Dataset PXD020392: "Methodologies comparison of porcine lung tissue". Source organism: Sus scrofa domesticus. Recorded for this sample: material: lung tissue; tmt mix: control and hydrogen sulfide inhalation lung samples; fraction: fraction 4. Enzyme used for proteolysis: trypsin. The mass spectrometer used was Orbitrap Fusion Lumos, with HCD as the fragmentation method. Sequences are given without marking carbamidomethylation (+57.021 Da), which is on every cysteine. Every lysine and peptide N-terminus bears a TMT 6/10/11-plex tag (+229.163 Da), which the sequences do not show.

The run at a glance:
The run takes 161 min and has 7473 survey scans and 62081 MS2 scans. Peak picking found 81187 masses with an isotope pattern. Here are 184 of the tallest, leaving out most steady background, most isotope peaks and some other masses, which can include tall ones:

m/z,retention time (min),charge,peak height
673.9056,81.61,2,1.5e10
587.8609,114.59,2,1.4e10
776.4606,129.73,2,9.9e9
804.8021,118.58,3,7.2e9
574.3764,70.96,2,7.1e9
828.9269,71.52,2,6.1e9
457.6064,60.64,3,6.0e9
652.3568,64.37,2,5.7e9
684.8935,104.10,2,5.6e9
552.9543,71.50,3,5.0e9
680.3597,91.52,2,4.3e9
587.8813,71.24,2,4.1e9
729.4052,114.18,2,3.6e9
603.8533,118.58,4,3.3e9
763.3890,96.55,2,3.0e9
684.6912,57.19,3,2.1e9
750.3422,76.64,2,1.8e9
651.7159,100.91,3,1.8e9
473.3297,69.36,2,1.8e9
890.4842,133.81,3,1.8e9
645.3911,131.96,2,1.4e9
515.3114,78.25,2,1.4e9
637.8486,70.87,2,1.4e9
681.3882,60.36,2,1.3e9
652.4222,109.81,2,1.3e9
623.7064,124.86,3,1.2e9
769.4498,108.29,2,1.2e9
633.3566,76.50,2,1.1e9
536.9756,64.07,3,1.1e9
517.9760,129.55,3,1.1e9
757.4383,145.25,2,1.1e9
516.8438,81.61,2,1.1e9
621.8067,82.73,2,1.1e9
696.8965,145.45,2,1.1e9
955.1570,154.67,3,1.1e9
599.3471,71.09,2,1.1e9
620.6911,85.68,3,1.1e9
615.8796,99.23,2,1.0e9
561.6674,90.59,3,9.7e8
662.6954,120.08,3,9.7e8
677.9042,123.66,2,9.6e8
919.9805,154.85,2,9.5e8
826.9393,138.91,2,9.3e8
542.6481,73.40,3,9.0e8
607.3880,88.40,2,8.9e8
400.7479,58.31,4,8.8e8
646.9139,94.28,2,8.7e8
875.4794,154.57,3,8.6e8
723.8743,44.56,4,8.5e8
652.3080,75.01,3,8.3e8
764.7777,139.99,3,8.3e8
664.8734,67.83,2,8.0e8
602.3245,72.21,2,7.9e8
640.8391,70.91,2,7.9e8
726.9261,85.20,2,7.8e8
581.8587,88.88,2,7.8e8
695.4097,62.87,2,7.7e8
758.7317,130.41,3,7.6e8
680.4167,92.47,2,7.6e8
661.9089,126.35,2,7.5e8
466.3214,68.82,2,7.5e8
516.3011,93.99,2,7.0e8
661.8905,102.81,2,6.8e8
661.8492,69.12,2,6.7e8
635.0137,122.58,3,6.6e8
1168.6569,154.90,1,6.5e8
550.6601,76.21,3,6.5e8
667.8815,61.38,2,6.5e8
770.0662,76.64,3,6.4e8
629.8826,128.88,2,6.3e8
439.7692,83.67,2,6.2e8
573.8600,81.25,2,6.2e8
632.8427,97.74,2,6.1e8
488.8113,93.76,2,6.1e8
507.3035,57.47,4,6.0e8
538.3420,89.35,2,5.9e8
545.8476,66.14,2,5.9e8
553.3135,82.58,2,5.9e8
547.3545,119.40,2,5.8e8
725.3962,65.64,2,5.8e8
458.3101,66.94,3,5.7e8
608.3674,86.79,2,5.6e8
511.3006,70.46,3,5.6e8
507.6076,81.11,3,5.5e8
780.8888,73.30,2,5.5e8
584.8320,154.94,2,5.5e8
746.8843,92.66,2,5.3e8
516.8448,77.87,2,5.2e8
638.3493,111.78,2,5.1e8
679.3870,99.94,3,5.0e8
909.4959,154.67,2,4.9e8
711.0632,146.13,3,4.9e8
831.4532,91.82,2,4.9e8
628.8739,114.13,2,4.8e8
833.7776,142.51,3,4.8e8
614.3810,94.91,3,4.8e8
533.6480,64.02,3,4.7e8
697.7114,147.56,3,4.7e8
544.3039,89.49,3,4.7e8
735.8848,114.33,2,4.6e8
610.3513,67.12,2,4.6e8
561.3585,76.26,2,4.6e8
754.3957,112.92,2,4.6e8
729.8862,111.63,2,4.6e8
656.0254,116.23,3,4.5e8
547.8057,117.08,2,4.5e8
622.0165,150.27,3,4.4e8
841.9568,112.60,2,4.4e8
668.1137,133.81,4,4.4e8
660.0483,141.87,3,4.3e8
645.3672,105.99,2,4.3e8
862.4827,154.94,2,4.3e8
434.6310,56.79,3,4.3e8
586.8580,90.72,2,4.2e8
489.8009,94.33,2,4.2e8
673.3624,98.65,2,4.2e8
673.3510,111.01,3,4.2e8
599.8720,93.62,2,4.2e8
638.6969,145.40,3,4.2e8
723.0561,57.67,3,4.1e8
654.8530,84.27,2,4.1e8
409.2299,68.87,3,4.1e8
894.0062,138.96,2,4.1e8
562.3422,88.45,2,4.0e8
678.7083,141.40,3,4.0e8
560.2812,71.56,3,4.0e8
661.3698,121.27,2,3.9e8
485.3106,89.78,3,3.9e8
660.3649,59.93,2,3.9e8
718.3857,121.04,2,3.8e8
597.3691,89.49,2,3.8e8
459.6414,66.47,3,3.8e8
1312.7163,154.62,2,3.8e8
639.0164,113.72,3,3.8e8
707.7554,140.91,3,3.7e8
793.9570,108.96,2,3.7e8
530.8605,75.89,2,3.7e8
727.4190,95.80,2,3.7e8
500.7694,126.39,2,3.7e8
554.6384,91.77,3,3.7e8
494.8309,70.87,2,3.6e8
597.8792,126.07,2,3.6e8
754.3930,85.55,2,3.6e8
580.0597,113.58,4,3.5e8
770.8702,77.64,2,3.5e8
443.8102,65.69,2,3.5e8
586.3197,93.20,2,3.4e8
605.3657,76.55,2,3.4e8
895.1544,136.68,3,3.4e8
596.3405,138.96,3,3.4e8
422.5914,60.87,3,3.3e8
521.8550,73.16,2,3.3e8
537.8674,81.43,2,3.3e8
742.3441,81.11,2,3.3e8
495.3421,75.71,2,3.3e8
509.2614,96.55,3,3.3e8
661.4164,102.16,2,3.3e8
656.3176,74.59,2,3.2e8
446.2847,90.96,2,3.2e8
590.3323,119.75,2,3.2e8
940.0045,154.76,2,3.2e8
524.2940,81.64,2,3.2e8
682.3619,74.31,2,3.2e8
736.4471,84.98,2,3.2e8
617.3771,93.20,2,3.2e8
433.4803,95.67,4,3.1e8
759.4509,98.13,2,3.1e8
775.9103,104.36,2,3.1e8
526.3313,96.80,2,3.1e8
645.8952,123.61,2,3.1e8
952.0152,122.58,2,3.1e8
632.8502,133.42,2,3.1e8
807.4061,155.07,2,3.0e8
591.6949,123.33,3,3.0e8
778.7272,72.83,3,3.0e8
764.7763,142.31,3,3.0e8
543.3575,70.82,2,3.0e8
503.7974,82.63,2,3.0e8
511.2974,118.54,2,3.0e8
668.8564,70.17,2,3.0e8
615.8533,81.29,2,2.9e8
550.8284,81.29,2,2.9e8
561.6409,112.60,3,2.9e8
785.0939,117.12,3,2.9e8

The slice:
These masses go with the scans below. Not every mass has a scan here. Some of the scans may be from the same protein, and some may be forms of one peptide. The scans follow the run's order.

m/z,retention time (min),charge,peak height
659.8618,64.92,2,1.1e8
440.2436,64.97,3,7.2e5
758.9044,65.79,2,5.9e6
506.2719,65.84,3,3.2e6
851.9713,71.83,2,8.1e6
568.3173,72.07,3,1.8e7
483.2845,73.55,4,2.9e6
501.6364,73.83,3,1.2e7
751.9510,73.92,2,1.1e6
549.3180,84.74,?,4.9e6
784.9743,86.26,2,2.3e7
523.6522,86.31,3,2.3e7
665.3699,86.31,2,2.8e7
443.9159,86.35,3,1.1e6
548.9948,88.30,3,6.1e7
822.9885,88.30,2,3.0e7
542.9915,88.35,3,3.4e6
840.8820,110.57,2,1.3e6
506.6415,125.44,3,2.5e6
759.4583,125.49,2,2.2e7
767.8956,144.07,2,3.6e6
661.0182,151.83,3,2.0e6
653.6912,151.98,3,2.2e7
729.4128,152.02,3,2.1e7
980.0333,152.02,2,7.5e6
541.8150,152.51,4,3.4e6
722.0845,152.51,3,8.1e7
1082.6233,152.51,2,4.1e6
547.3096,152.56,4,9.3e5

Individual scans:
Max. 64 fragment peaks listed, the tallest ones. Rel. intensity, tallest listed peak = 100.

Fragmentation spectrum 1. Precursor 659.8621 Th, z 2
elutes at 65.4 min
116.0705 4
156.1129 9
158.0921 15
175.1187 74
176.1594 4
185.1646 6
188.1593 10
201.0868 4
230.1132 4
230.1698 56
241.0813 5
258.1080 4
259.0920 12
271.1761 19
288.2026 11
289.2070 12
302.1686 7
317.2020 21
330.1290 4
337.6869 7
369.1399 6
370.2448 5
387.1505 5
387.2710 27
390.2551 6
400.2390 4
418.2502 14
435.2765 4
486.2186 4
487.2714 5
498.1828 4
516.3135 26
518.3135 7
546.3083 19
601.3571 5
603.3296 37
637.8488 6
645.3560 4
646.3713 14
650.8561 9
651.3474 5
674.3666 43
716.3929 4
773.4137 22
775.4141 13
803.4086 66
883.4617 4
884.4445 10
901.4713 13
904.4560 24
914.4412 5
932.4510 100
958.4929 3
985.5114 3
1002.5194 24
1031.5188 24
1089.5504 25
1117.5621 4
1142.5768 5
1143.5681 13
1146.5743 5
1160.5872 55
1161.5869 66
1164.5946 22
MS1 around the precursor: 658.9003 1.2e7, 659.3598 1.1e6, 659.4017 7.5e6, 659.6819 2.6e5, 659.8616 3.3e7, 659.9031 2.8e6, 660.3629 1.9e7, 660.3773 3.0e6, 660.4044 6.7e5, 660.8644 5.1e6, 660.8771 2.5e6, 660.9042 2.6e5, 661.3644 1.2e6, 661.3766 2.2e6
Potential peptides: {"STQGAEEVLR": "99%"}
Identified fragments:
- 932.4510: b7
- 175.1187: y1
- 803.4086: b6
- 230.1698: tag ion
- 674.3666: b5
- 603.3296: b4
- 387.2710: y3
- 516.3135: y4
- 1031.5188: b8
- 904.4560: a7
- 1002.5194: y9
- 773.4137: y7
- 317.2020: b1
- 271.1761: y2-NH3
- 546.3083: b3
- 158.0921: y1-NH3
- 646.3713: a5
- 418.2502: b2
- 775.4141: a6
- 901.4713: y8
- 289.2070: a1
- 259.0920: internal EE
- 288.2026: y2
- 884.4445: y8-NH3
- 650.8561: p-H2O++
- 518.3135: a3
- 390.2551: a2
- 914.4412: b7-H2O
- 370.2448: y3-NH3
- 387.1505: internal GAEE
- 651.3474: p-NH3++
- 241.0813: internal EE-H2O
- 883.4617: y8-H2O
- 201.0868: internal AE
- 645.3560: y5
- 230.1132: internal TQ
- 330.1290: internal AEE
- 716.3929: y6
- 258.1080: internal GAE
- 400.2390: b2-H2O

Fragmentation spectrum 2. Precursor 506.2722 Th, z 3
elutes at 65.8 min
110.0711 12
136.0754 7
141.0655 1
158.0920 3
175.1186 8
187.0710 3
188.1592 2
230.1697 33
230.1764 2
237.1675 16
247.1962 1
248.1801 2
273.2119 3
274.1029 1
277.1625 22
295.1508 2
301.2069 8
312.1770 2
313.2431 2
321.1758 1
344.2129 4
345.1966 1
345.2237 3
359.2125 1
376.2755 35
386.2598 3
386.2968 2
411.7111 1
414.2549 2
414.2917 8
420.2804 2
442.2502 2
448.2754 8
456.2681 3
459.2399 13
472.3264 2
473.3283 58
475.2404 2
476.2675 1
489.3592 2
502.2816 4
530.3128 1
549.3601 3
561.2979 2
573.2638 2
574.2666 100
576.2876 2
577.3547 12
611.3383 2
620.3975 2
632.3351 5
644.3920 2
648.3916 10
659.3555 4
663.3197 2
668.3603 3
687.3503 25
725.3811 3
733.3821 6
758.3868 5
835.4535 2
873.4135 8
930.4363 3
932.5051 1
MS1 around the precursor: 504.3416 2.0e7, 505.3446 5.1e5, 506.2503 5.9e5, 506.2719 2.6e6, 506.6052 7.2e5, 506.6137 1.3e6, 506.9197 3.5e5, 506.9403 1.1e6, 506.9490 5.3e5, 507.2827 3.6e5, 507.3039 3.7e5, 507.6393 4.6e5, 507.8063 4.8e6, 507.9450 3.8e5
Potential peptides: {"NDDIADGNPK": "99%"}
Identified fragments:
- 574.2666: b3
- 473.3283: y2
- 376.2755: y1
- 230.1697: tag ion
- 687.3503: b4
- 237.1675: y2++
- 459.2399: b2
- 873.4135: b6
- 758.3868: b5
- 344.2129: b1
- 659.3555: a4
- 187.0710: internal AD
- 930.4363: b7
- 644.3920: y4

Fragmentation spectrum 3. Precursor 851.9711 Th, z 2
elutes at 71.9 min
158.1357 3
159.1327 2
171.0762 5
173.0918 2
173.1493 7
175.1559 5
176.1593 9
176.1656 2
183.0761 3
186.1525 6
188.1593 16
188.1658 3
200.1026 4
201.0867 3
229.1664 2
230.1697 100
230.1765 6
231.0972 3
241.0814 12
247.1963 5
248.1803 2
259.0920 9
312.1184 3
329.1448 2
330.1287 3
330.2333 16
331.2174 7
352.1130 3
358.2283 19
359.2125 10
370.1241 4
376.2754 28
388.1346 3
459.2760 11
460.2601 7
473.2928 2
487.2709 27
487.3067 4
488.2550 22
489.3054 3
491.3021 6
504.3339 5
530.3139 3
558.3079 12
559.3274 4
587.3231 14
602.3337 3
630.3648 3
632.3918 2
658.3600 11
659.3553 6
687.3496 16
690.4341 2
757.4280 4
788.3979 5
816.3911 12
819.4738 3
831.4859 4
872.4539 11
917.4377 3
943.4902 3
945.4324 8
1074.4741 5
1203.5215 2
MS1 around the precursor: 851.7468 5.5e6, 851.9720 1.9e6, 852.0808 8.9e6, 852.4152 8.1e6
Potential peptides: {"EEVAVDAQQQK": "99%"}
Identified fragments:
- 230.1697: tag ion
- 376.2754: y1
- 488.2550: b2
- 587.3231: b3
- 658.3600: b4
- 872.4539: b6
- 359.2125: b1
- 331.2174: a1
- 460.2601: a2
- 504.3339: y2
- 757.4280: b5
- 559.3274: a3
- 831.4859: y5
- 487.3067: y2-NH3
- 943.4902: b7
- 630.3648: a4
- 632.3918: y3

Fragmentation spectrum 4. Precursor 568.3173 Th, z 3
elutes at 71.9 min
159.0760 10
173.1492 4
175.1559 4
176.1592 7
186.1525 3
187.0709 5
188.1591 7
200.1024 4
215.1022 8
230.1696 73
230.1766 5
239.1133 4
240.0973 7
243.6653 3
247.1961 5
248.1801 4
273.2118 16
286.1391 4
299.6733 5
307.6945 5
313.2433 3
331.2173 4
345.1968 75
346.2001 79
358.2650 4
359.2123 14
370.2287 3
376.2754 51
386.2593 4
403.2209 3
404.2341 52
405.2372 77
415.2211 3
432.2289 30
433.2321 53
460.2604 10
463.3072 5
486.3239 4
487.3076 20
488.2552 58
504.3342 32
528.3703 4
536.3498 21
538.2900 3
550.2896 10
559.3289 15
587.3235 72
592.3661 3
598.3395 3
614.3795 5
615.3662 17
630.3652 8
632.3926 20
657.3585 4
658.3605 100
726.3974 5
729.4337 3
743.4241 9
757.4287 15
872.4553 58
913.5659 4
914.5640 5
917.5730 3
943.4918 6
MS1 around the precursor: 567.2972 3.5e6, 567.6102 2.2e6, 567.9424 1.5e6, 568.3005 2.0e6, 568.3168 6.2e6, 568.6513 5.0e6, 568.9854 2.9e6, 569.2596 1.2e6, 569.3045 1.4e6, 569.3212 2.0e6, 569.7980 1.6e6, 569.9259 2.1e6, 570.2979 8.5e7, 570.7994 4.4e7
Same neutral mass as scan 3, in a different charge state and at about the same time. The peaks in common include scan 3's b3, b4, b5, b6, b7, y1, y2 and y3.
Potential peptides: {"EEVAVDAQQQK": "99%"}
Identified fragments:
- 658.3605: b4
- 230.1696: tag ion
- 587.3235: b3
- 488.2552: b2
- 872.4553: b6
- 376.2754: y1
- 504.3342: y2
- 632.3926: y3
- 487.3076: y2-NH3
- 615.3662: y3-NH3
- 757.4287: b5
- 559.3289: a3
- 359.2123: b1
- 159.0760: internal DA-CO
- 460.2604: a2
- 743.4241: y4-NH3
- 630.3652: a4
- 215.1022: internal VD
- 943.4918: b7
- 614.3795: y3-H2O
- 187.0709: internal DA
- 286.1391: internal AVD
- 358.2650: y1-H2O
- 486.3239: y2-H2O
- 331.2173: a1
- 200.1024: internal AQ
- 729.4337: a5

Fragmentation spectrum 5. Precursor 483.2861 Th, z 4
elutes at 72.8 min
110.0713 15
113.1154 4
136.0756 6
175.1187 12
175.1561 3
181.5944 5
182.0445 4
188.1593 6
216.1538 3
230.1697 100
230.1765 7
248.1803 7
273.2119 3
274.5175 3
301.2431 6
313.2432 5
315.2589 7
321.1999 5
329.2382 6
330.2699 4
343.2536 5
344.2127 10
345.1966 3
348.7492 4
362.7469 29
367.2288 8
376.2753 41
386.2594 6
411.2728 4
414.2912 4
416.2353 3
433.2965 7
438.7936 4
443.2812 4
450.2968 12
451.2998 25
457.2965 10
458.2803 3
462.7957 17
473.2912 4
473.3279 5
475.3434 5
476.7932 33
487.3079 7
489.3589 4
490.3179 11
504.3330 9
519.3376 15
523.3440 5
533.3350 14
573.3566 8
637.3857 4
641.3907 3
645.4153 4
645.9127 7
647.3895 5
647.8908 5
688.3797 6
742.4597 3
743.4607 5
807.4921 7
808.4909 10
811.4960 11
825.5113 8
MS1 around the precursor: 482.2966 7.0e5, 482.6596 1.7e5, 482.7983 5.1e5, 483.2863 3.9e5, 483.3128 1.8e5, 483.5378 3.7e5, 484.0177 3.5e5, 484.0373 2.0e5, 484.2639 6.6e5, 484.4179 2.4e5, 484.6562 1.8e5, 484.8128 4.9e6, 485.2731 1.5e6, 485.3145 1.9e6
Potential peptides: {"HKPMLIDM(ox)NK": "95%"}
Identified fragments:
- 230.1697: tag ion
- 376.2753: y1
- 476.7932: b4++
- 362.7469: b2++
- 110.0713: immonium H
- 533.3350: b5++
- 490.3179: y2
- 573.3566: y3-CH4SO
- 367.2288: b1
- 688.3797: y4-CH4SO
- 647.8908: b7++ M+1
- 647.3895: b7++
- 411.2728: b3++
- 473.2912: y2-NH3
- 274.5175: b3+++

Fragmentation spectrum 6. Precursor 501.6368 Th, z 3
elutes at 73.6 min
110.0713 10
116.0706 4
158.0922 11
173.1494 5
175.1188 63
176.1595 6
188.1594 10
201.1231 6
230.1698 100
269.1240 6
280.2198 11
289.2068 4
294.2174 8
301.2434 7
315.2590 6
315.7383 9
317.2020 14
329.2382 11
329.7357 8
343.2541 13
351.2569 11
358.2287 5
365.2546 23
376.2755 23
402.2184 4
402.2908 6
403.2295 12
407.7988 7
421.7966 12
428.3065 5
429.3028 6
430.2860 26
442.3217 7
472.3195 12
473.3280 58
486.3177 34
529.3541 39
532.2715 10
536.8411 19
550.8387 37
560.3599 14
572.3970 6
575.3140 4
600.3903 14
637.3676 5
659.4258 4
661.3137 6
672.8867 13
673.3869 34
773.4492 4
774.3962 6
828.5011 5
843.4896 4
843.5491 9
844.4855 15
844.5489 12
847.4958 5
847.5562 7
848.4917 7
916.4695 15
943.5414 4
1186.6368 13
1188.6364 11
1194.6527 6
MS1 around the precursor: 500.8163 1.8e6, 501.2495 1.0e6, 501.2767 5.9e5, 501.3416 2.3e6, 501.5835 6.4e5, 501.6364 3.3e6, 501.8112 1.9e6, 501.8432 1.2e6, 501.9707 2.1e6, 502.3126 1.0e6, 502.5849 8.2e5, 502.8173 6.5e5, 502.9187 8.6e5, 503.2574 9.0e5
Potential peptides: {"KAALEEVER": "99%"}
Identified fragments:
- 230.1698: tag ion
- 175.1188: y1
- 550.8387: b6++
- 486.3177: b5++
- 365.2546: b3++
- 916.4695: y8
- 421.7966: b4++
- 403.2295: y3
- 158.0922: y1-NH3
- 532.2715: y4
- 294.2174: b1++
- 329.7357: b2++
- 661.3137: y5
- 774.3962: y6
Probably mixed in: VVTALDR, charge 2, m/z 501.81; its peaks: b2 428.3065, b3 529.3541, y5 575.3140, b4 600.3903, b6 828.5011

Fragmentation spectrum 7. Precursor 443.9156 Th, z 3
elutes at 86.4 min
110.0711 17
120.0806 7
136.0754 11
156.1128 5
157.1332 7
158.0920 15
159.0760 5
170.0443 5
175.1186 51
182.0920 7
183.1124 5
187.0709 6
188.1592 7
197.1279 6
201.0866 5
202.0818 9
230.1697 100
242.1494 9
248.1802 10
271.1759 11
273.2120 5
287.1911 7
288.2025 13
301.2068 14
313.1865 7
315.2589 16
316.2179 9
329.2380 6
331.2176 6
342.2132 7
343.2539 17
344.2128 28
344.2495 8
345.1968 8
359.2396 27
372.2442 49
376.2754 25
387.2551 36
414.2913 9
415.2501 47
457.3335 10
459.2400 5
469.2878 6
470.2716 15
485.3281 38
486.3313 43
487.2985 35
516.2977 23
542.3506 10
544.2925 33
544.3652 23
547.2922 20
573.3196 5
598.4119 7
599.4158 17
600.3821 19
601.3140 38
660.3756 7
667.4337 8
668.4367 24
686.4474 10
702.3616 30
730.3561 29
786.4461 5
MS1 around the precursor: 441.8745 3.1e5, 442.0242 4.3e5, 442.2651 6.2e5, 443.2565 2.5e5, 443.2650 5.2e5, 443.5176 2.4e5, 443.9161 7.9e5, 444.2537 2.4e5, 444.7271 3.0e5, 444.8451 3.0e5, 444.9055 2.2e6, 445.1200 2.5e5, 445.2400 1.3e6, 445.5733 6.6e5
Potential peptides: {"GGAEGELQALR": "99%"}
Identified fragments:
- 230.1697: tag ion
- 175.1186: y1
- 415.2501: b3
- 601.3140: b5
- 387.2551: a3
- 487.2985: y4
- 544.2925: b4
- 702.3616: a6
- 730.3561: b6
- 344.2128: b2
- 359.2396: y3
- 516.2977: a4
- 600.3821: y5
- 470.2716: y4-NH3
- 158.0920: y1-NH3
- 288.2025: y2
- 271.1759: y2-NH3
- 316.2179: a2
- 287.1911: b1
- 342.2132: y3-NH3
- 313.1865: internal LQA
- 469.2878: y4-H2O
- 573.3196: a5
- 786.4461: y7

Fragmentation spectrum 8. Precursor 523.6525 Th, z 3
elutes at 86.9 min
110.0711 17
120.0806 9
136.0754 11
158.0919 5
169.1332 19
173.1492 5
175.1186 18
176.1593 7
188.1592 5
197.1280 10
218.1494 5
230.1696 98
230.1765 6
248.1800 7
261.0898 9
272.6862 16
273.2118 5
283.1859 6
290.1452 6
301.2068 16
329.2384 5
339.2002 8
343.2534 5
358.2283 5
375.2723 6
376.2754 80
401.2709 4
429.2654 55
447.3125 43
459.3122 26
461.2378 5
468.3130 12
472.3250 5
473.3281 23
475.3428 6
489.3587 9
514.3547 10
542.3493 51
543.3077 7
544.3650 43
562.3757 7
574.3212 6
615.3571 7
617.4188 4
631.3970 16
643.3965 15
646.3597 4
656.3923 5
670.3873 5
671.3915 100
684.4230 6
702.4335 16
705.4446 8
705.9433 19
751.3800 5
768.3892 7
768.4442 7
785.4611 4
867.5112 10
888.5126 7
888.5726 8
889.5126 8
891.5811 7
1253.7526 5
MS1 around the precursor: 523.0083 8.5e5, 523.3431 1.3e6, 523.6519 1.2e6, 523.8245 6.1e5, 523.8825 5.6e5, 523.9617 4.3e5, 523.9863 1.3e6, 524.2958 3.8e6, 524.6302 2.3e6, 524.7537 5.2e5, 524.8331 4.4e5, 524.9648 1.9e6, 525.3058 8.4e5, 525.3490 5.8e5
Potential peptides: {"AQLEPVASPAK": "99%"}
Identified fragments:
- 671.3915: b4
- 230.1696: tag ion
- 376.2754: y1
- 429.2654: b2
- 542.3493: b3
- 447.3125: y2
- 544.3650: y3
- 169.1332: internal PV-CO
- 631.3970: y4
- 272.6862: y3++
- 702.4335: y5
- 301.2068: b1
- 643.3965: a4
- 197.1280: internal PV
- 514.3547: a3
- 867.5112: b6
- 768.4442: b5
- 684.4230: y5-H2O
- 273.2118: a1
- 401.2709: a2

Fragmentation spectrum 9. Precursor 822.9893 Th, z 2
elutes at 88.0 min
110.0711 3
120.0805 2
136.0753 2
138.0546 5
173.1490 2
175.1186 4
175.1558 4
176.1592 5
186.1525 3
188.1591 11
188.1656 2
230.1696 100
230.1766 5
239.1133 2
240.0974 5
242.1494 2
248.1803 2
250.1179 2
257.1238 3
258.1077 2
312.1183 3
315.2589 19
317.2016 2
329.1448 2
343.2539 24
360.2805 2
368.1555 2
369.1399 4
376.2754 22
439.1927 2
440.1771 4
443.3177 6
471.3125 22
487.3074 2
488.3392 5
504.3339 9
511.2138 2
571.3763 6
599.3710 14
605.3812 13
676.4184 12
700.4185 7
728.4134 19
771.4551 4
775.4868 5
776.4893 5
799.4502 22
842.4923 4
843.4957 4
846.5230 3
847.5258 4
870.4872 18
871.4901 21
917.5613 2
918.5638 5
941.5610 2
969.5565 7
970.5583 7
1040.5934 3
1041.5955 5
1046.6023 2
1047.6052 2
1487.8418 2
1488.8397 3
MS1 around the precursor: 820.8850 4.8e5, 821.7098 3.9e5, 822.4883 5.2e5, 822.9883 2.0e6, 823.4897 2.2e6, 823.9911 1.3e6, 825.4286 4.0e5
Potential peptides: {"LQQEAAVATQK": "99%"}
Identified fragments:
- 230.1696: tag ion
- 343.2539: b1
- 799.4502: b5
- 471.3125: b2
- 376.2754: y1
- 315.2589: a1
- 728.4134: b4
- 870.4872: b6
- 599.3710: b3
- 605.3812: y3
- 676.4184: y4
- 504.3339: y2
- 970.5583: b7 M+1
- 969.5565: b7
- 700.4185: a4
- 443.3177: a2
- 571.3763: a3
- 240.0974: internal QE-H2O
- 775.4868: y5
- 771.4551: a5
- 843.4957: a6 M+1
- 842.4923: a6
- 1040.5934: b8
- 846.5230: y6
- 257.1238: internal QQ
- 917.5613: y7
- 941.5610: a7
- 242.1494: internal AAV
- 258.1077: internal QE
- 1047.6052: y8 M+1
- 487.3074: y2-NH3
- 329.1448: internal QEA
- 1046.6023: y8

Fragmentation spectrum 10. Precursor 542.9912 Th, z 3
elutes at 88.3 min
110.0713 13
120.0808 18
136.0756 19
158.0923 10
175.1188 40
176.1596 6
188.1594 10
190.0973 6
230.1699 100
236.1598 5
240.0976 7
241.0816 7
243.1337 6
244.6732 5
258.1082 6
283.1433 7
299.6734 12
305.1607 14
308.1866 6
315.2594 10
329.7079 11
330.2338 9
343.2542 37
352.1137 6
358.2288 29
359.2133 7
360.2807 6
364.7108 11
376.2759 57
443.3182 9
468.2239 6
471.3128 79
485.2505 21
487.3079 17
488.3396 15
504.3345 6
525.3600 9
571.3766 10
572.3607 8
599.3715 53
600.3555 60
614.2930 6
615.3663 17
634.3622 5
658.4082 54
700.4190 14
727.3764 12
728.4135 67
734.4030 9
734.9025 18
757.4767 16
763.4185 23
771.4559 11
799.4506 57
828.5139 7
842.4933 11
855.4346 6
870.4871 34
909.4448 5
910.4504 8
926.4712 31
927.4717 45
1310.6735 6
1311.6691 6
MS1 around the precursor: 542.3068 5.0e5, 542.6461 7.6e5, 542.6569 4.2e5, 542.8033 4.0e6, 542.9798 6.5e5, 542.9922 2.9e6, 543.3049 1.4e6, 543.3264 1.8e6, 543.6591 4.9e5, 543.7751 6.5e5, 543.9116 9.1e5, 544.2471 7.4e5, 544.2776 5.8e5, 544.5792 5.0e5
Relative to scan 9, the neutral mass is about 18.01 Da lighter. The peaks in common include that scan's b1, b2, b3, b4, b5, b6, y1 and y2. Moved by the same mass: scan 9's y4 to 658.4082, y5 to 757.4767, y6 to 828.5139.
Potential peptides: {"LQQEAAVAT(-h2o)QK": "90%"}
Identified fragments:
- 230.1699: tag ion
- 471.3128: b2
- 728.4135: b4
- 799.4506: b5
- 376.2759: y1
- 658.4082: y4
- 599.3715: b3
- 343.2542: b1
- 870.4871: b6
- 487.3079: y2-NH3
- 757.4767: y5
- 700.4190: a4
- 771.4559: a5
- 329.7079: y4++
- 842.4933: a6
- 571.3766: a3
- 315.2594: a1
- 443.3182: a2
- 828.5139: y6
- 240.0976: internal QE-H2O
- 504.3345: y2
- 258.1082: internal QE

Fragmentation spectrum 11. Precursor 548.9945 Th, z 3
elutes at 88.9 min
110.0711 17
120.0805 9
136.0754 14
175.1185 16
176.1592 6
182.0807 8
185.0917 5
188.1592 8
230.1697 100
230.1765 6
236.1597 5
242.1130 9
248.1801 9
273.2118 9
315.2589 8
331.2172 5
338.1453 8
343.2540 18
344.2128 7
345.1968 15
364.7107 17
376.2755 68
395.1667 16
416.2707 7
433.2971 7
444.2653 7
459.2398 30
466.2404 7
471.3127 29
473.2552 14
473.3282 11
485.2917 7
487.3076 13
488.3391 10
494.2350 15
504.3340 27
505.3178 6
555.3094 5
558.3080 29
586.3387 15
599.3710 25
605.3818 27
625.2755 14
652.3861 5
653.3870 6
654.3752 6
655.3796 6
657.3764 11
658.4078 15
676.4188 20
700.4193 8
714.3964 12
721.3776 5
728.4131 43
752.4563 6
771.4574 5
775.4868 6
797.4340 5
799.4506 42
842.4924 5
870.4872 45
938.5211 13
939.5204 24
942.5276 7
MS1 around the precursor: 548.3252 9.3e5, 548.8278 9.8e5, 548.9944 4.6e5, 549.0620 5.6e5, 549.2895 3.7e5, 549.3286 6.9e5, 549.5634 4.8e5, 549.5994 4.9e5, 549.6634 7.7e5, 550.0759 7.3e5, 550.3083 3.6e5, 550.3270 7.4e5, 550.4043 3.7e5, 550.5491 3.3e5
The same neutral mass as scan 9, at another charge. The peaks in common include that scan's b4, b5, b6, y1, y2, y3, y4 and y5.
Potential peptides: {"LQQEAAVATQK": "99%"}
Identified fragments:
- 230.1697: tag ion
- 376.2755: y1
- 870.4872: b6
- 728.4131: b4
- 799.4506: b5
- 471.3127: b2
- 605.3818: y3
- 504.3340: y2
- 599.3710: b3
- 676.4188: y4
- 343.2540: b1
- 658.4078: y4-H2O
- 487.3076: y2-NH3
- 315.2589: a1
- 700.4193: a4
- 775.4868: y5
- 842.4924: a6
- 771.4574: a5

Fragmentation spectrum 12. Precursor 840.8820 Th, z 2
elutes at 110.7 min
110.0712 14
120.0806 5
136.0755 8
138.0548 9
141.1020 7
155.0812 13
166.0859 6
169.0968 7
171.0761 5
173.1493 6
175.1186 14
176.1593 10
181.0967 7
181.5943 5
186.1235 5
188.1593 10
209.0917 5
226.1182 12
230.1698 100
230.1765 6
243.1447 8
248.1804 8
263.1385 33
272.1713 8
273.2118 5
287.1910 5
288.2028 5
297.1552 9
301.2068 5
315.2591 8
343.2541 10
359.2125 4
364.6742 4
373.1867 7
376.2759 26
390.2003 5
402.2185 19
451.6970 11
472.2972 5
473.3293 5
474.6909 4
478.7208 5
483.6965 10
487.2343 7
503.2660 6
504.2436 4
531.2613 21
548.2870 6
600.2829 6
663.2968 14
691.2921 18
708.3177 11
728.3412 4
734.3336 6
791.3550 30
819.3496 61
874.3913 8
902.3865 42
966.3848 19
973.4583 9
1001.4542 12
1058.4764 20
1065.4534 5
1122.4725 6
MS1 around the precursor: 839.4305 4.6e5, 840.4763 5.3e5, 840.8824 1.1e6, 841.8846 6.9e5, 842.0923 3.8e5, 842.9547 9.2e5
Potential peptides: {"GDECQM(ox)VGPAQPF": "99%"}
Identified fragments:
- 230.1698: tag ion
- 819.3496: b5
- 902.3865: b6-CH4SO
- 263.1385: y2
- 791.3550: a5
- 531.2613: b3
- 1058.4764: b8-CH4SO
- 402.2185: b2
- 966.3848: b6
- 691.2921: b4
- 663.2968: a4
- 226.1182: internal GPA
- 1001.4542: b7-CH4SO
- 297.1552: internal PAQ
- 373.1867: y3-H2O
- 503.2660: a3
- 1122.4725: b8
- 166.0859: y1
- 287.1910: b1
- 120.0806: immonium F
- 1065.4534: b7

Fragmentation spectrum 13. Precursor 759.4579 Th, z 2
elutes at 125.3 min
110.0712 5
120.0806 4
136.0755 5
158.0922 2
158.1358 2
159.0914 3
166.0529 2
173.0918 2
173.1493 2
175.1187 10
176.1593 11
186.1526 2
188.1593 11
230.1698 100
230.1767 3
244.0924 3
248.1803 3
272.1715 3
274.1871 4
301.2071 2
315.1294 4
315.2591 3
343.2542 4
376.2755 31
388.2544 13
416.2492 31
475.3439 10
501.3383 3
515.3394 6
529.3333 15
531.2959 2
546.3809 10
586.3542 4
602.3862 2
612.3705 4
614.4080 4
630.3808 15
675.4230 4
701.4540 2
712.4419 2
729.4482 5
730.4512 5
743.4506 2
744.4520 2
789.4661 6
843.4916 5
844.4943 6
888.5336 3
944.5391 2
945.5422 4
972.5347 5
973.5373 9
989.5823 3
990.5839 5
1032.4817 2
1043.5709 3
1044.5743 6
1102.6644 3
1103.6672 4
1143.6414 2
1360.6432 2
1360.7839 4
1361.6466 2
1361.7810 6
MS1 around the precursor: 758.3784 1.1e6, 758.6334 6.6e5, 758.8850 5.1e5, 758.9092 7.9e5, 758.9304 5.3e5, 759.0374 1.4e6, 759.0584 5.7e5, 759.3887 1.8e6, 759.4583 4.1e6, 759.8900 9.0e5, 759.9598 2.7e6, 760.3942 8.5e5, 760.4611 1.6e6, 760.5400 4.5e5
Potential peptides: {"WLTVNEAVK": "99%"}
Identified fragments:
- 230.1698: tag ion
- 416.2492: b1
- 376.2755: y1
- 630.3808: b3
- 529.3333: b2
- 388.2544: a1
- 475.3439: y2
- 546.3809: y3
- 789.4661: y5
- 972.5347: b6
- 843.4916: b5
- 729.4482: b4
- 612.3705: b3-H2O
- 315.1294: internal NEA
- 675.4230: y4
- 888.5336: y6
- 1043.5709: b7
- 989.5823: y7
- 501.3383: a2
- 159.0914: immonium W
- 1102.6644: y8
- 602.3862: a3
- 701.4540: a4
- 944.5391: a6

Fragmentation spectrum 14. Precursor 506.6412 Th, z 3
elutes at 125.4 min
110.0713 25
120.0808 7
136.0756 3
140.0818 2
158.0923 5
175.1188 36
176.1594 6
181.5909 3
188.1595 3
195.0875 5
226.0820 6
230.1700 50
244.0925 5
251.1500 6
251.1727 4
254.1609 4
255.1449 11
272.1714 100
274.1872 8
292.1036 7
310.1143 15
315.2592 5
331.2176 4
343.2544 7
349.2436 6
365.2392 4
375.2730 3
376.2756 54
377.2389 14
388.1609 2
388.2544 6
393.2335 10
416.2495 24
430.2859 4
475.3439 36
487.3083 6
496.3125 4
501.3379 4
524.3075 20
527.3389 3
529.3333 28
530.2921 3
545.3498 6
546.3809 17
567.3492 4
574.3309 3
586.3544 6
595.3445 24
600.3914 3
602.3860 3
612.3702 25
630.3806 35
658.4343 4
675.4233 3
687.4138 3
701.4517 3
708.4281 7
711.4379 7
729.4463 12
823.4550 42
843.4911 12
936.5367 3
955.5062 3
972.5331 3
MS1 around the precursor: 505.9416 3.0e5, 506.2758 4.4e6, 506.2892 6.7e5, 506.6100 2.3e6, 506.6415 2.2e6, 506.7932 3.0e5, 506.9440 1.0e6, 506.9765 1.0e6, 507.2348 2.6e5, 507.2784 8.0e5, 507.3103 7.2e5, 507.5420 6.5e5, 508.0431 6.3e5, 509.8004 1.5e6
Same neutral mass as scan 13, in a different charge state and at about the same time. The peaks in common include scan 13's b3, b4, b5, b6, y1, y2, y3 and y4.
Potential peptides: {"WLTVNEAVK": "99%"}
Identified fragments:
- 376.2756: y1
- 230.1700: tag ion
- 475.3439: y2
- 630.3806: b3
- 529.3333: b2
- 612.3702: b3-H2O
- 416.2495: b1
- 546.3809: y3
- 729.4463: b4
- 843.4911: b5
- 711.4379: b4-H2O
- 388.2544: a1
- 501.3379: a2
- 972.5331: b6
- 675.4233: y4
- 701.4517: a4
- 602.3860: a3
- 955.5062: b6-NH3
Probably mixed in: FFALDLHGDPR, charge 3, m/z 506.28; its peaks: y1 175.1188, y2 272.1714, b2 524.3075, b3 595.3445, b4 708.4281, b5 823.4550, b6 936.5367

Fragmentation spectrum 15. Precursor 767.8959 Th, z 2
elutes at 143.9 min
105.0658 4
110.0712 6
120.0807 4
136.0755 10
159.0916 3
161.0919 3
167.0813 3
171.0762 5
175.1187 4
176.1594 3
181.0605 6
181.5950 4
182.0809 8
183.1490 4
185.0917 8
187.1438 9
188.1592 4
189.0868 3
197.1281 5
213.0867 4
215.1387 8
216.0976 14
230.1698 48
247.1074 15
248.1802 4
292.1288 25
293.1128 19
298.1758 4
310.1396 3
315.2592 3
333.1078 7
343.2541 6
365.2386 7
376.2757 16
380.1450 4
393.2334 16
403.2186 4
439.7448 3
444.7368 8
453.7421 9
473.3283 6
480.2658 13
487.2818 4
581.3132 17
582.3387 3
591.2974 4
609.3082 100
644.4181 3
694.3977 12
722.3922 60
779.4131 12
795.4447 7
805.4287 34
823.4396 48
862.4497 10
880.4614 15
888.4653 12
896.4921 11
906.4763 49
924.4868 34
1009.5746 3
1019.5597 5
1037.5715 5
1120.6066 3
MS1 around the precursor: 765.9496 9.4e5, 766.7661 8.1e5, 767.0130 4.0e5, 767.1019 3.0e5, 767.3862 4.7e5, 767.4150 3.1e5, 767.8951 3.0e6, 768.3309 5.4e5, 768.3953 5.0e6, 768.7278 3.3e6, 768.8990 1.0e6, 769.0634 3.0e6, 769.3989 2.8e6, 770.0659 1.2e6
Potential peptides: {"YSELTTLTSQY": "99%"}
Identified fragments:
- 609.3082: b3
- 722.3922: b4
- 906.4763: b6-H2O
- 230.1698: tag ion
- 823.4396: b5
- 805.4287: b5-H2O
- 924.4868: b6
- 292.1288: y2-H2O
- 293.1128: y2-NH3
- 581.3132: a3
- 393.2334: b1
- 216.0976: internal SQ
- 480.2658: b2
- 694.3977: a4
- 896.4921: a6
- 136.0755: immonium Y
- 187.1438: internal LT-CO
- 182.0809: y1
- 215.1387: internal LT
- 795.4447: a5
- 365.2386: a1
- 1019.5597: b7-H2O
- 197.1281: internal LT-H2O
- 171.0762: internal TS-H2O
- 1037.5715: b7
- 403.2186: internal TLTS
- 591.2974: b3-H2O
- 380.1450: y3-NH3
- 161.0919: internal TS-CO
- 1009.5746: a7
- 310.1396: y2
- 189.0868: internal TS
- 1120.6066: b8-H2O

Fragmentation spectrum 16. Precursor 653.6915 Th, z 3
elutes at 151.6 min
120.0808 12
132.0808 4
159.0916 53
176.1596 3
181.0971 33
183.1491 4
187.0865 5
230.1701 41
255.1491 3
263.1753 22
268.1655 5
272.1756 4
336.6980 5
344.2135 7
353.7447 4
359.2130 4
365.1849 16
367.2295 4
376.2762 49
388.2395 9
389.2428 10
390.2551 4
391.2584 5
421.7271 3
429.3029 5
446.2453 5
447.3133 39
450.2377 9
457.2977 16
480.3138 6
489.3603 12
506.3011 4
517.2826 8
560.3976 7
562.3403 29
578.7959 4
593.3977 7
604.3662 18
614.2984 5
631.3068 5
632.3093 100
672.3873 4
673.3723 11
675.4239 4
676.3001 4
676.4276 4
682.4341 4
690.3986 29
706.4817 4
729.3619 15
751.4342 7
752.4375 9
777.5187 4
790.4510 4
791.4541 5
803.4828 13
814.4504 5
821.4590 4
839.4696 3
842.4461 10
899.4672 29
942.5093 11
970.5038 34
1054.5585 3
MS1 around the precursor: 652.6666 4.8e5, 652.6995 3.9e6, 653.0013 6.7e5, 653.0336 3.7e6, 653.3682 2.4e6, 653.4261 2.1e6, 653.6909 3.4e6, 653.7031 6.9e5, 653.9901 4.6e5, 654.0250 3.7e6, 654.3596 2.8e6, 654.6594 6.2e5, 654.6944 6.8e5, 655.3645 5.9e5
Potential peptides: {"ESADPLGAWLQDAK": "99%"}
Identified fragments:
- 632.3093: b4
- 159.0916: immonium W
- 376.2762: y1
- 230.1701: tag ion
- 447.3133: y2
- 970.5038: b8
- 690.3986: y4
- 899.4672: b7
- 562.3403: y3
- 729.3619: b5
- 803.4828: y5
- 673.3723: y4-NH3
- 942.5093: a8
- 842.4461: b6
- 517.2826: b3
- 814.4504: a6
- 336.6980: y4-H2O++
- 268.1655: internal PLG
- 446.2453: b2
- 614.2984: b4-H2O
- 429.3029: y2-H2O
- 359.2130: b1
- 672.3873: y4-H2O

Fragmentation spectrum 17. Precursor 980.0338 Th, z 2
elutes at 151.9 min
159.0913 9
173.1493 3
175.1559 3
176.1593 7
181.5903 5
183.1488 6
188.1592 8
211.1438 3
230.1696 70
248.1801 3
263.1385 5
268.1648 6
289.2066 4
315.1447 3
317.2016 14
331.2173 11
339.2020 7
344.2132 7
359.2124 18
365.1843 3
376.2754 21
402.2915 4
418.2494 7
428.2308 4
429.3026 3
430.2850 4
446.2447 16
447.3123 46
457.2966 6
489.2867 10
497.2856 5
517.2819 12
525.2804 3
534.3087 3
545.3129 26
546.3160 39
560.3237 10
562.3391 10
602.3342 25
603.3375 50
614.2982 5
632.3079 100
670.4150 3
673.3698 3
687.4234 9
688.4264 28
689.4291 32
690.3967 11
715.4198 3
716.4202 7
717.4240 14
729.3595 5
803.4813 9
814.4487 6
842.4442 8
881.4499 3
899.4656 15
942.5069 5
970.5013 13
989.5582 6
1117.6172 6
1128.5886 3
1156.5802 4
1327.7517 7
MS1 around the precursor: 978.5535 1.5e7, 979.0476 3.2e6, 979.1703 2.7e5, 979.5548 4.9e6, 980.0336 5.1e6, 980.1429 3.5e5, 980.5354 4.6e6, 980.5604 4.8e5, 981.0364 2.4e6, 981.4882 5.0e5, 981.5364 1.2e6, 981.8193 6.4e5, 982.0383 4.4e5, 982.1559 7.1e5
The same neutral mass as scan 16, in a different charge state and at about the same time. Recurring here: scan 16's b6, b7, b8, y1, y2, y3, y4 and y5.
Potential peptides: {"ESADPLGAWLQDAK": "99%"}
Identified fragments:
- 632.3079: b4
- 230.1696: tag ion
- 447.3123: y2
- 545.3129: y3-NH3
- 376.2754: y1
- 359.2124: b1
- 446.2447: b2
- 899.4656: b7
- 970.5013: b8
- 517.2819: b3
- 690.3967: y4
- 331.2173: a1
- 562.3391: y3
- 489.2867: a3
- 159.0913: immonium W
- 803.4813: y5
- 842.4442: b6
- 418.2494: a2
- 339.2020: internal PLGA
- 1327.7517: y10
- 989.5582: y6
- 1117.6172: y8
- 268.1648: internal PLG
- 183.1488: internal PL-CO
- 814.4487: a6
- 614.2982: b4-H2O
- 729.3595: b5
- 942.5069: a8
- 430.2850: y2-NH3
- 1156.5802: b9
- 428.2308: b2-H2O
- 525.2804: internal PLGAW
- 211.1438: internal PL
- 429.3026: y2-H2O
- 881.4499: b7-H2O
- 315.1447: internal GAW
- 1128.5886: a9
- 673.3698: y4-NH3

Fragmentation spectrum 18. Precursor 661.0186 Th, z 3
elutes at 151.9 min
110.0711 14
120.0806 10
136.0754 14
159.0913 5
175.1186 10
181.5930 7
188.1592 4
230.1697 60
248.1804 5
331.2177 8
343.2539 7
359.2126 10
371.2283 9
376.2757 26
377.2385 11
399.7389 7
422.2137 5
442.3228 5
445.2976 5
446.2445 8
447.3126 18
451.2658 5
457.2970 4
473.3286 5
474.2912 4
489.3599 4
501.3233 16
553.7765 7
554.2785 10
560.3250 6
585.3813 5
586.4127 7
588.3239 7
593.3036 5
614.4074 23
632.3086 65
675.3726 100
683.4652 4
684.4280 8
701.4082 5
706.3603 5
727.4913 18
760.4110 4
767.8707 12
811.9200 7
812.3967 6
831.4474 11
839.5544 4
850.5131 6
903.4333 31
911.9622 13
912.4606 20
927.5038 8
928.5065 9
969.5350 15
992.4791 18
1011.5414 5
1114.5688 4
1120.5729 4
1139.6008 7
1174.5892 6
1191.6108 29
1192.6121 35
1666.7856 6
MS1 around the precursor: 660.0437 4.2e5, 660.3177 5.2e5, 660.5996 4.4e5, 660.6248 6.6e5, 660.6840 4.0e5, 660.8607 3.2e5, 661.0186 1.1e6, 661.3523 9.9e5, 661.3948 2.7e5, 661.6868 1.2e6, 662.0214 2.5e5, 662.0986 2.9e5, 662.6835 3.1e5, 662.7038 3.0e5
Against scan 17, the neutral mass is about 21.98 Da heavier. Recurring here: scan 17's b1, b2, b4, y1 and y2. Moved by the same mass: that scan's y6 to 1011.5414, y8 to 1139.6008.
Potential peptides: {"ESADPLGAWLQDAK with a sodium ion in place of a proton (+21.982 Da) (unlocalised)": "90%"}
Identified fragments:
- 675.3726: y10++
- 632.3086: b4
- 230.1697: tag ion
- 376.2757: y1
- 447.3126: y2
- 359.2126: b1
- 446.2445: b2
- 331.2177: a1
- 811.9200: y13++
- 1139.6008: y8
- 159.0913: immonium W
- 1011.5414: y6

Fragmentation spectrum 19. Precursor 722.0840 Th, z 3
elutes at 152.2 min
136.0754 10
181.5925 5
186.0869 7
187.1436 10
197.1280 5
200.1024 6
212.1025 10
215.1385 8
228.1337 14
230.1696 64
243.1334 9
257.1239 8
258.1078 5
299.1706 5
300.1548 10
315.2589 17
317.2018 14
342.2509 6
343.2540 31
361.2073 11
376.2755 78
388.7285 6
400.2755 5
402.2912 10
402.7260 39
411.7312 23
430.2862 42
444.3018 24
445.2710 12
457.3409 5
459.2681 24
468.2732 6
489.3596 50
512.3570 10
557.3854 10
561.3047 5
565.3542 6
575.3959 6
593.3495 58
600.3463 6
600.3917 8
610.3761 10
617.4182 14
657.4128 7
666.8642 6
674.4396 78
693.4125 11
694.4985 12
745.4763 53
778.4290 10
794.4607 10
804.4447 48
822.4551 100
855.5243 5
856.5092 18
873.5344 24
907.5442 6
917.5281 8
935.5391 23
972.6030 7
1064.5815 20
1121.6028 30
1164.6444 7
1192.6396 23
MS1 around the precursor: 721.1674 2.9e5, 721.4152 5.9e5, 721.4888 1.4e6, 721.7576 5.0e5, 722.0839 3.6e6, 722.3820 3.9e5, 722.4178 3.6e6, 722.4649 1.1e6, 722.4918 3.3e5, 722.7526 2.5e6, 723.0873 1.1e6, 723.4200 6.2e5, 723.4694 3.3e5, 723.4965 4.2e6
Potential peptides: {"SIYQTLEGAVQAGQLK": "99%"}
Identified fragments:
- 822.4551: b5
- 674.4396: y4
- 376.2755: y1
- 230.1696: tag ion
- 593.3495: b3
- 745.4763: y5
- 489.3596: y2
- 804.4447: b5-H2O
- 430.2862: b2
- 1121.6028: b8
- 873.5344: y6
- 1192.6396: b9
- 935.5391: b6
- 1064.5815: b7
- 856.5092: y6-NH3
- 317.2018: b1
- 617.4182: y3
- 228.1337: internal VQ
- 402.2912: a2
- 794.4607: a5
- 187.1436: internal TL-CO
- 300.1548: internal LEG
- 136.0754: immonium Y
- 243.1334: internal LE
- 215.1385: internal TL
- 600.3917: y3-NH3
- 917.5281: b6-H2O
- 257.1239: internal QAG
- 186.0869: internal GQ
- 972.6030: y7
- 1164.6444: a9
- 657.4128: y4-NH3
- 200.1024: internal QA
- 907.5442: a6
- 565.3542: a3
- 197.1280: internal TL-H2O
- 258.1078: internal EGA
- 299.1706: internal AVQ

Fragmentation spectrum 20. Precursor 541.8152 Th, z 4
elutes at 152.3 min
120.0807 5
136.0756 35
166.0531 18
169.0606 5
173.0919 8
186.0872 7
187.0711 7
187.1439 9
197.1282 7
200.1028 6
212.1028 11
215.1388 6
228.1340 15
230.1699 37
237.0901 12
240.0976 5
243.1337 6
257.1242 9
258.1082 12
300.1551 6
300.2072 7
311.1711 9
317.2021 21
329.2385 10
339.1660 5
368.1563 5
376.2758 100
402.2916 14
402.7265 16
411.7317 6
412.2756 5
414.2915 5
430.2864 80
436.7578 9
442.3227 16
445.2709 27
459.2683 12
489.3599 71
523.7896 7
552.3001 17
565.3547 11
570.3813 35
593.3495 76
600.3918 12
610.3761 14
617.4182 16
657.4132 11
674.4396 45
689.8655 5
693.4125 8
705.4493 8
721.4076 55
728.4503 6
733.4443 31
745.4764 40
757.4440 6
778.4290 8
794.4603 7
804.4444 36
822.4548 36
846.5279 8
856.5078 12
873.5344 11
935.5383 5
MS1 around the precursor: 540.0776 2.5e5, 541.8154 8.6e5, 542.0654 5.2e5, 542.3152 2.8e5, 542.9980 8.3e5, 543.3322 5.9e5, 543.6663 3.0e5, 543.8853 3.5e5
The same neutral mass as scan 19, at another charge and at about the same time. Shared peaks include that scan's b5, b6, y1, y2, y3, y4, y5 and y6.
Potential peptides: {"SIYQTLEGAVQAGQLK": "99%"}
Identified fragments:
- 376.2758: y1
- 430.2864: b2
- 593.3495: b3
- 489.3599: y2
- 721.4076: b4
- 674.4396: y4
- 745.4764: y5
- 230.1699: tag ion
- 822.4548: b5
- 804.4444: b5-H2O
- 136.0756: immonium Y
- 317.2021: b1
- 617.4182: y3
- 228.1340: internal VQ
- 402.2916: a2
- 258.1082: internal EGA
- 856.5078: y6-NH3
- 600.3918: y3-NH3
- 565.3547: a3
- 873.5344: y6
- 657.4132: y4-NH3
- 187.1439: internal TL-CO
- 257.1242: internal QAG
- 693.4125: a4
- 197.1282: internal TL-H2O
- 187.0711: internal EG
- 186.0872: internal GQ
- 794.4603: a5
- 215.1388: internal TL
- 300.1551: internal LEG
- 243.1337: internal LE
- 200.1028: internal QA
- 728.4503: y5-NH3
- 240.0976: internal EGA-H2O
- 935.5383: b6
- 169.0606: internal EG-H2O
- 412.2756: b2-H2O

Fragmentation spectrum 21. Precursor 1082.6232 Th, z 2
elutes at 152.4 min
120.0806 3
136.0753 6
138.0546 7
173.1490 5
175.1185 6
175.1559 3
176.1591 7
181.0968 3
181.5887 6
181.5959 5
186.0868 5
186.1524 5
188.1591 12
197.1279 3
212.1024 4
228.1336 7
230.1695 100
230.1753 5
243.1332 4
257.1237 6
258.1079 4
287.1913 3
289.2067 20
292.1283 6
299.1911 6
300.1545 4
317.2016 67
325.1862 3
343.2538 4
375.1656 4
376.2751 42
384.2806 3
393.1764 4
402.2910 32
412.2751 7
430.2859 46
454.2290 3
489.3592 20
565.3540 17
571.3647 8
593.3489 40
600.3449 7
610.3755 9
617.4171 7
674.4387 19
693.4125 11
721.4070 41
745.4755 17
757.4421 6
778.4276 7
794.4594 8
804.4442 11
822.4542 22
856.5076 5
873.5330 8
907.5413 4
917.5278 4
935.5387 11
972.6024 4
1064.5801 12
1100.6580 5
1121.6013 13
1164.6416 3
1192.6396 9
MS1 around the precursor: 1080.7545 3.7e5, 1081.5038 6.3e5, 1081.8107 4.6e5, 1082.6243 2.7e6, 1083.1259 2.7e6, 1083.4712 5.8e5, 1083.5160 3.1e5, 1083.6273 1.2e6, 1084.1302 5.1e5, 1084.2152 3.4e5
The same neutral mass as scan 20, in a different charge state and at about the same time. The peaks in common include that scan's b5, b6, y1, y2, y3, y4, y5 and y6.
Potential peptides: {"SIYQTLEGAVQAGQLK": "99%"}
Identified fragments:
- 230.1695: tag ion
- 317.2016: b1
- 430.2859: b2
- 376.2751: y1
- 721.4070: b4
- 593.3489: b3
- 402.2910: a2
- 822.4542: b5
- 289.2067: a1
- 489.3592: y2
- 674.4387: y4
- 565.3540: a3
- 745.4755: y5
- 1121.6013: b8
- 1064.5801: b7
- 804.4442: b5-H2O
- 693.4125: a4
- 935.5387: b6
- 1192.6396: b9
- 794.4594: a5
- 873.5330: y6
- 412.2751: b2-H2O
- 617.4171: y3
- 228.1336: internal VQ
- 257.1237: internal QAG
- 292.1283: internal YQ
- 136.0753: immonium Y
- 1100.6580: y9
- 856.5076: y6-NH3
- 186.0868: internal GQ
- 375.1656: internal YQT-H2O
- 972.6024: y7
- 258.1079: internal EGA
- 300.1545: internal LEG
- 917.5278: b6-H2O
- 907.5413: a6
- 243.1332: internal LE
- 393.1764: internal YQT
- 1164.6416: a9

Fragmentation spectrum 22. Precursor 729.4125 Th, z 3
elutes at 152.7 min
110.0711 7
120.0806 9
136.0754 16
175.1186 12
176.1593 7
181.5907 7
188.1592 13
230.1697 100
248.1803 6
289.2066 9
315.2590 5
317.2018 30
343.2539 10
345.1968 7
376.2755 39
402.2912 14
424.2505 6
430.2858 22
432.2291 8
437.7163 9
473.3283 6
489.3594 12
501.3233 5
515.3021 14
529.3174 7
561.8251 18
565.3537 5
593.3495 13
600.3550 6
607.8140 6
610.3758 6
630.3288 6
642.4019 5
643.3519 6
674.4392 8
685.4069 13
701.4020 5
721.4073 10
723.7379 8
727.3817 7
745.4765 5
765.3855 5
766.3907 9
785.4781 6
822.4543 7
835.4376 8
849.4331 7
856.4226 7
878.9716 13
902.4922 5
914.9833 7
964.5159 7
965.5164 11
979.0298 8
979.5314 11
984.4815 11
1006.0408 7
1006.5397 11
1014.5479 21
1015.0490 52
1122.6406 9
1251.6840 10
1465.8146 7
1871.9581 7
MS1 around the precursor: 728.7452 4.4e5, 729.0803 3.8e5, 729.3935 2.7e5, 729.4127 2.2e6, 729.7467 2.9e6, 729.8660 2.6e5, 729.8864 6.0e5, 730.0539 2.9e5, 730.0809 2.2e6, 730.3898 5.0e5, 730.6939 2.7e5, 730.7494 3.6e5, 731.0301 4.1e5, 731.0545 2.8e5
Potential peptides: unassigned

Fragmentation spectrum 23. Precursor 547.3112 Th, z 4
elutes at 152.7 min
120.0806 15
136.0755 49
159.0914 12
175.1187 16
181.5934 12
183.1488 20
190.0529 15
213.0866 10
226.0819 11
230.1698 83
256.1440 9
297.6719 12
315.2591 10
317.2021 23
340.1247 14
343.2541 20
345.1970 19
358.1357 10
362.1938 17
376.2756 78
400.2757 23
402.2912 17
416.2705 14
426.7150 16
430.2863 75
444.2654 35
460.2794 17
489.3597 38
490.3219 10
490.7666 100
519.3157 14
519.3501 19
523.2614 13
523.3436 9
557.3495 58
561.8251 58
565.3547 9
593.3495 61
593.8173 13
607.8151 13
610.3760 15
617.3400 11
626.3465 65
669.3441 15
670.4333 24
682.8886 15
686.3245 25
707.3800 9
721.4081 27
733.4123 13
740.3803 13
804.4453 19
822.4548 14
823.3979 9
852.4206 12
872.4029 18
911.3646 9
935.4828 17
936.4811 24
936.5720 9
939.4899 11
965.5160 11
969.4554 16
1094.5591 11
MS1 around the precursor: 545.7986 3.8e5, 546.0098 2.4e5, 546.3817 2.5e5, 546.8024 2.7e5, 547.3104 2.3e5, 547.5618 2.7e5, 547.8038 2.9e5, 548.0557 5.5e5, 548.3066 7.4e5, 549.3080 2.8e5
Relative to scan 21, this peptide measures about 21.98 Da heavier. The peaks in common include that scan's b1, b2, b3, b4, b5, y1 and y2.
Potential peptides: {"SIYQTLEGAVQAGQLK and a sodium ion in place of a proton (+21.982 Da), position not fixed by the fragments": "90%"}
Identified fragments:
- 230.1698: tag ion
- 376.2756: y1
- 430.2863: b2
- 626.3465: y10++
- 593.3495: b3
- 136.0755: immonium Y
- 489.3597: y2
- 721.4081: b4
- 317.2021: b1
- 804.4453: b5-H2O
- 402.2912: a2
- 682.8886: y11++
- 822.4548: b5
- 733.4123: y12++
- 617.3400: y10-H2O++
- 565.3547: a3

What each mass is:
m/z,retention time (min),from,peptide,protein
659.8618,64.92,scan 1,STQGAEEVLR,Plectin (A0A480IJD1)
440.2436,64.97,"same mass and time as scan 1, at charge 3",STQGAEEVLR,Plectin (A0A480IJD1)
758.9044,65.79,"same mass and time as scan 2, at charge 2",NDDIADGNPK,Plectin (A0A480IJD1)
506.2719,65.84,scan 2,NDDIADGNPK,Plectin (A0A480IJD1)
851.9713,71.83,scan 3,EEVAVDAQQQK,Plectin (A0A480IJD1)
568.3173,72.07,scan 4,EEVAVDAQQQK,Plectin (A0A480IJD1)
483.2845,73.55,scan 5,HKPMLIDM(ox)NK,Plectin (A0A480IJD1)
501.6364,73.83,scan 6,KAALEEVER,Plectin (A0A480IJD1)
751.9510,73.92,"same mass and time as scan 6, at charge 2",KAALEEVER,Plectin (A0A480IJD1)
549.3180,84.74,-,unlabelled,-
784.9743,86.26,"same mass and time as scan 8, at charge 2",AQLEPVASPAK,Plectin (A0A480IJD1)
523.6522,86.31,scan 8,AQLEPVASPAK,Plectin (A0A480IJD1)
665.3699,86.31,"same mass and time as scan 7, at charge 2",GGAEGELQALR,Plectin (A0A480IJD1)
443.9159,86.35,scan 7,GGAEGELQALR,Plectin (A0A480IJD1)
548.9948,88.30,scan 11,LQQEAAVATQK,Plectin (A0A480IJD1)
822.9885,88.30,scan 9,LQQEAAVATQK,Plectin (A0A480IJD1)
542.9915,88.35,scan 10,LQQEAAVAT(-h2o)QK,Plectin (A0A480IJD1)
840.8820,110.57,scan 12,GDECQM(ox)VGPAQPF,Plectin (A0A480IJD1)
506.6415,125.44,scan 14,WLTVNEAVK,a variant or close relative of Plectin (A0A480IJD1)
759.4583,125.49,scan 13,WLTVNEAVK,a variant or close relative of Plectin (A0A480IJD1)
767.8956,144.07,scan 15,YSELTTLTSQY,Plectin (A0A480IJD1)
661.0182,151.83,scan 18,ESADPLGAWLQDAK with a sodium ion in place of a proton (+21.982 Da) (unlocalised),Plectin (A0A480IJD1)
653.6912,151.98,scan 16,ESADPLGAWLQDAK,Plectin (A0A480IJD1)
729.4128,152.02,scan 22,unlabelled,-
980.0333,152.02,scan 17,ESADPLGAWLQDAK,Plectin (A0A480IJD1)
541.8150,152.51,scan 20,SIYQTLEGAVQAGQLK,Plectin (A0A480IJD1)
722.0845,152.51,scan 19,SIYQTLEGAVQAGQLK,Plectin (A0A480IJD1)
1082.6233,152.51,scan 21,SIYQTLEGAVQAGQLK,Plectin (A0A480IJD1)
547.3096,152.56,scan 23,SIYQTLEGAVQAGQLK + a sodium ion in place of a proton (+21.982 Da) (site open),Plectin (A0A480IJD1)

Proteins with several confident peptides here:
- Scans 1, 2, 3, 4, 5, 6, 7, 8, 9, 10, 11, 12, 13, 14, 15, 16, 17, 18, 19, 20, 21 and 23: 13 peptides of Plectin (A0A480IJD1) or of its close relatives.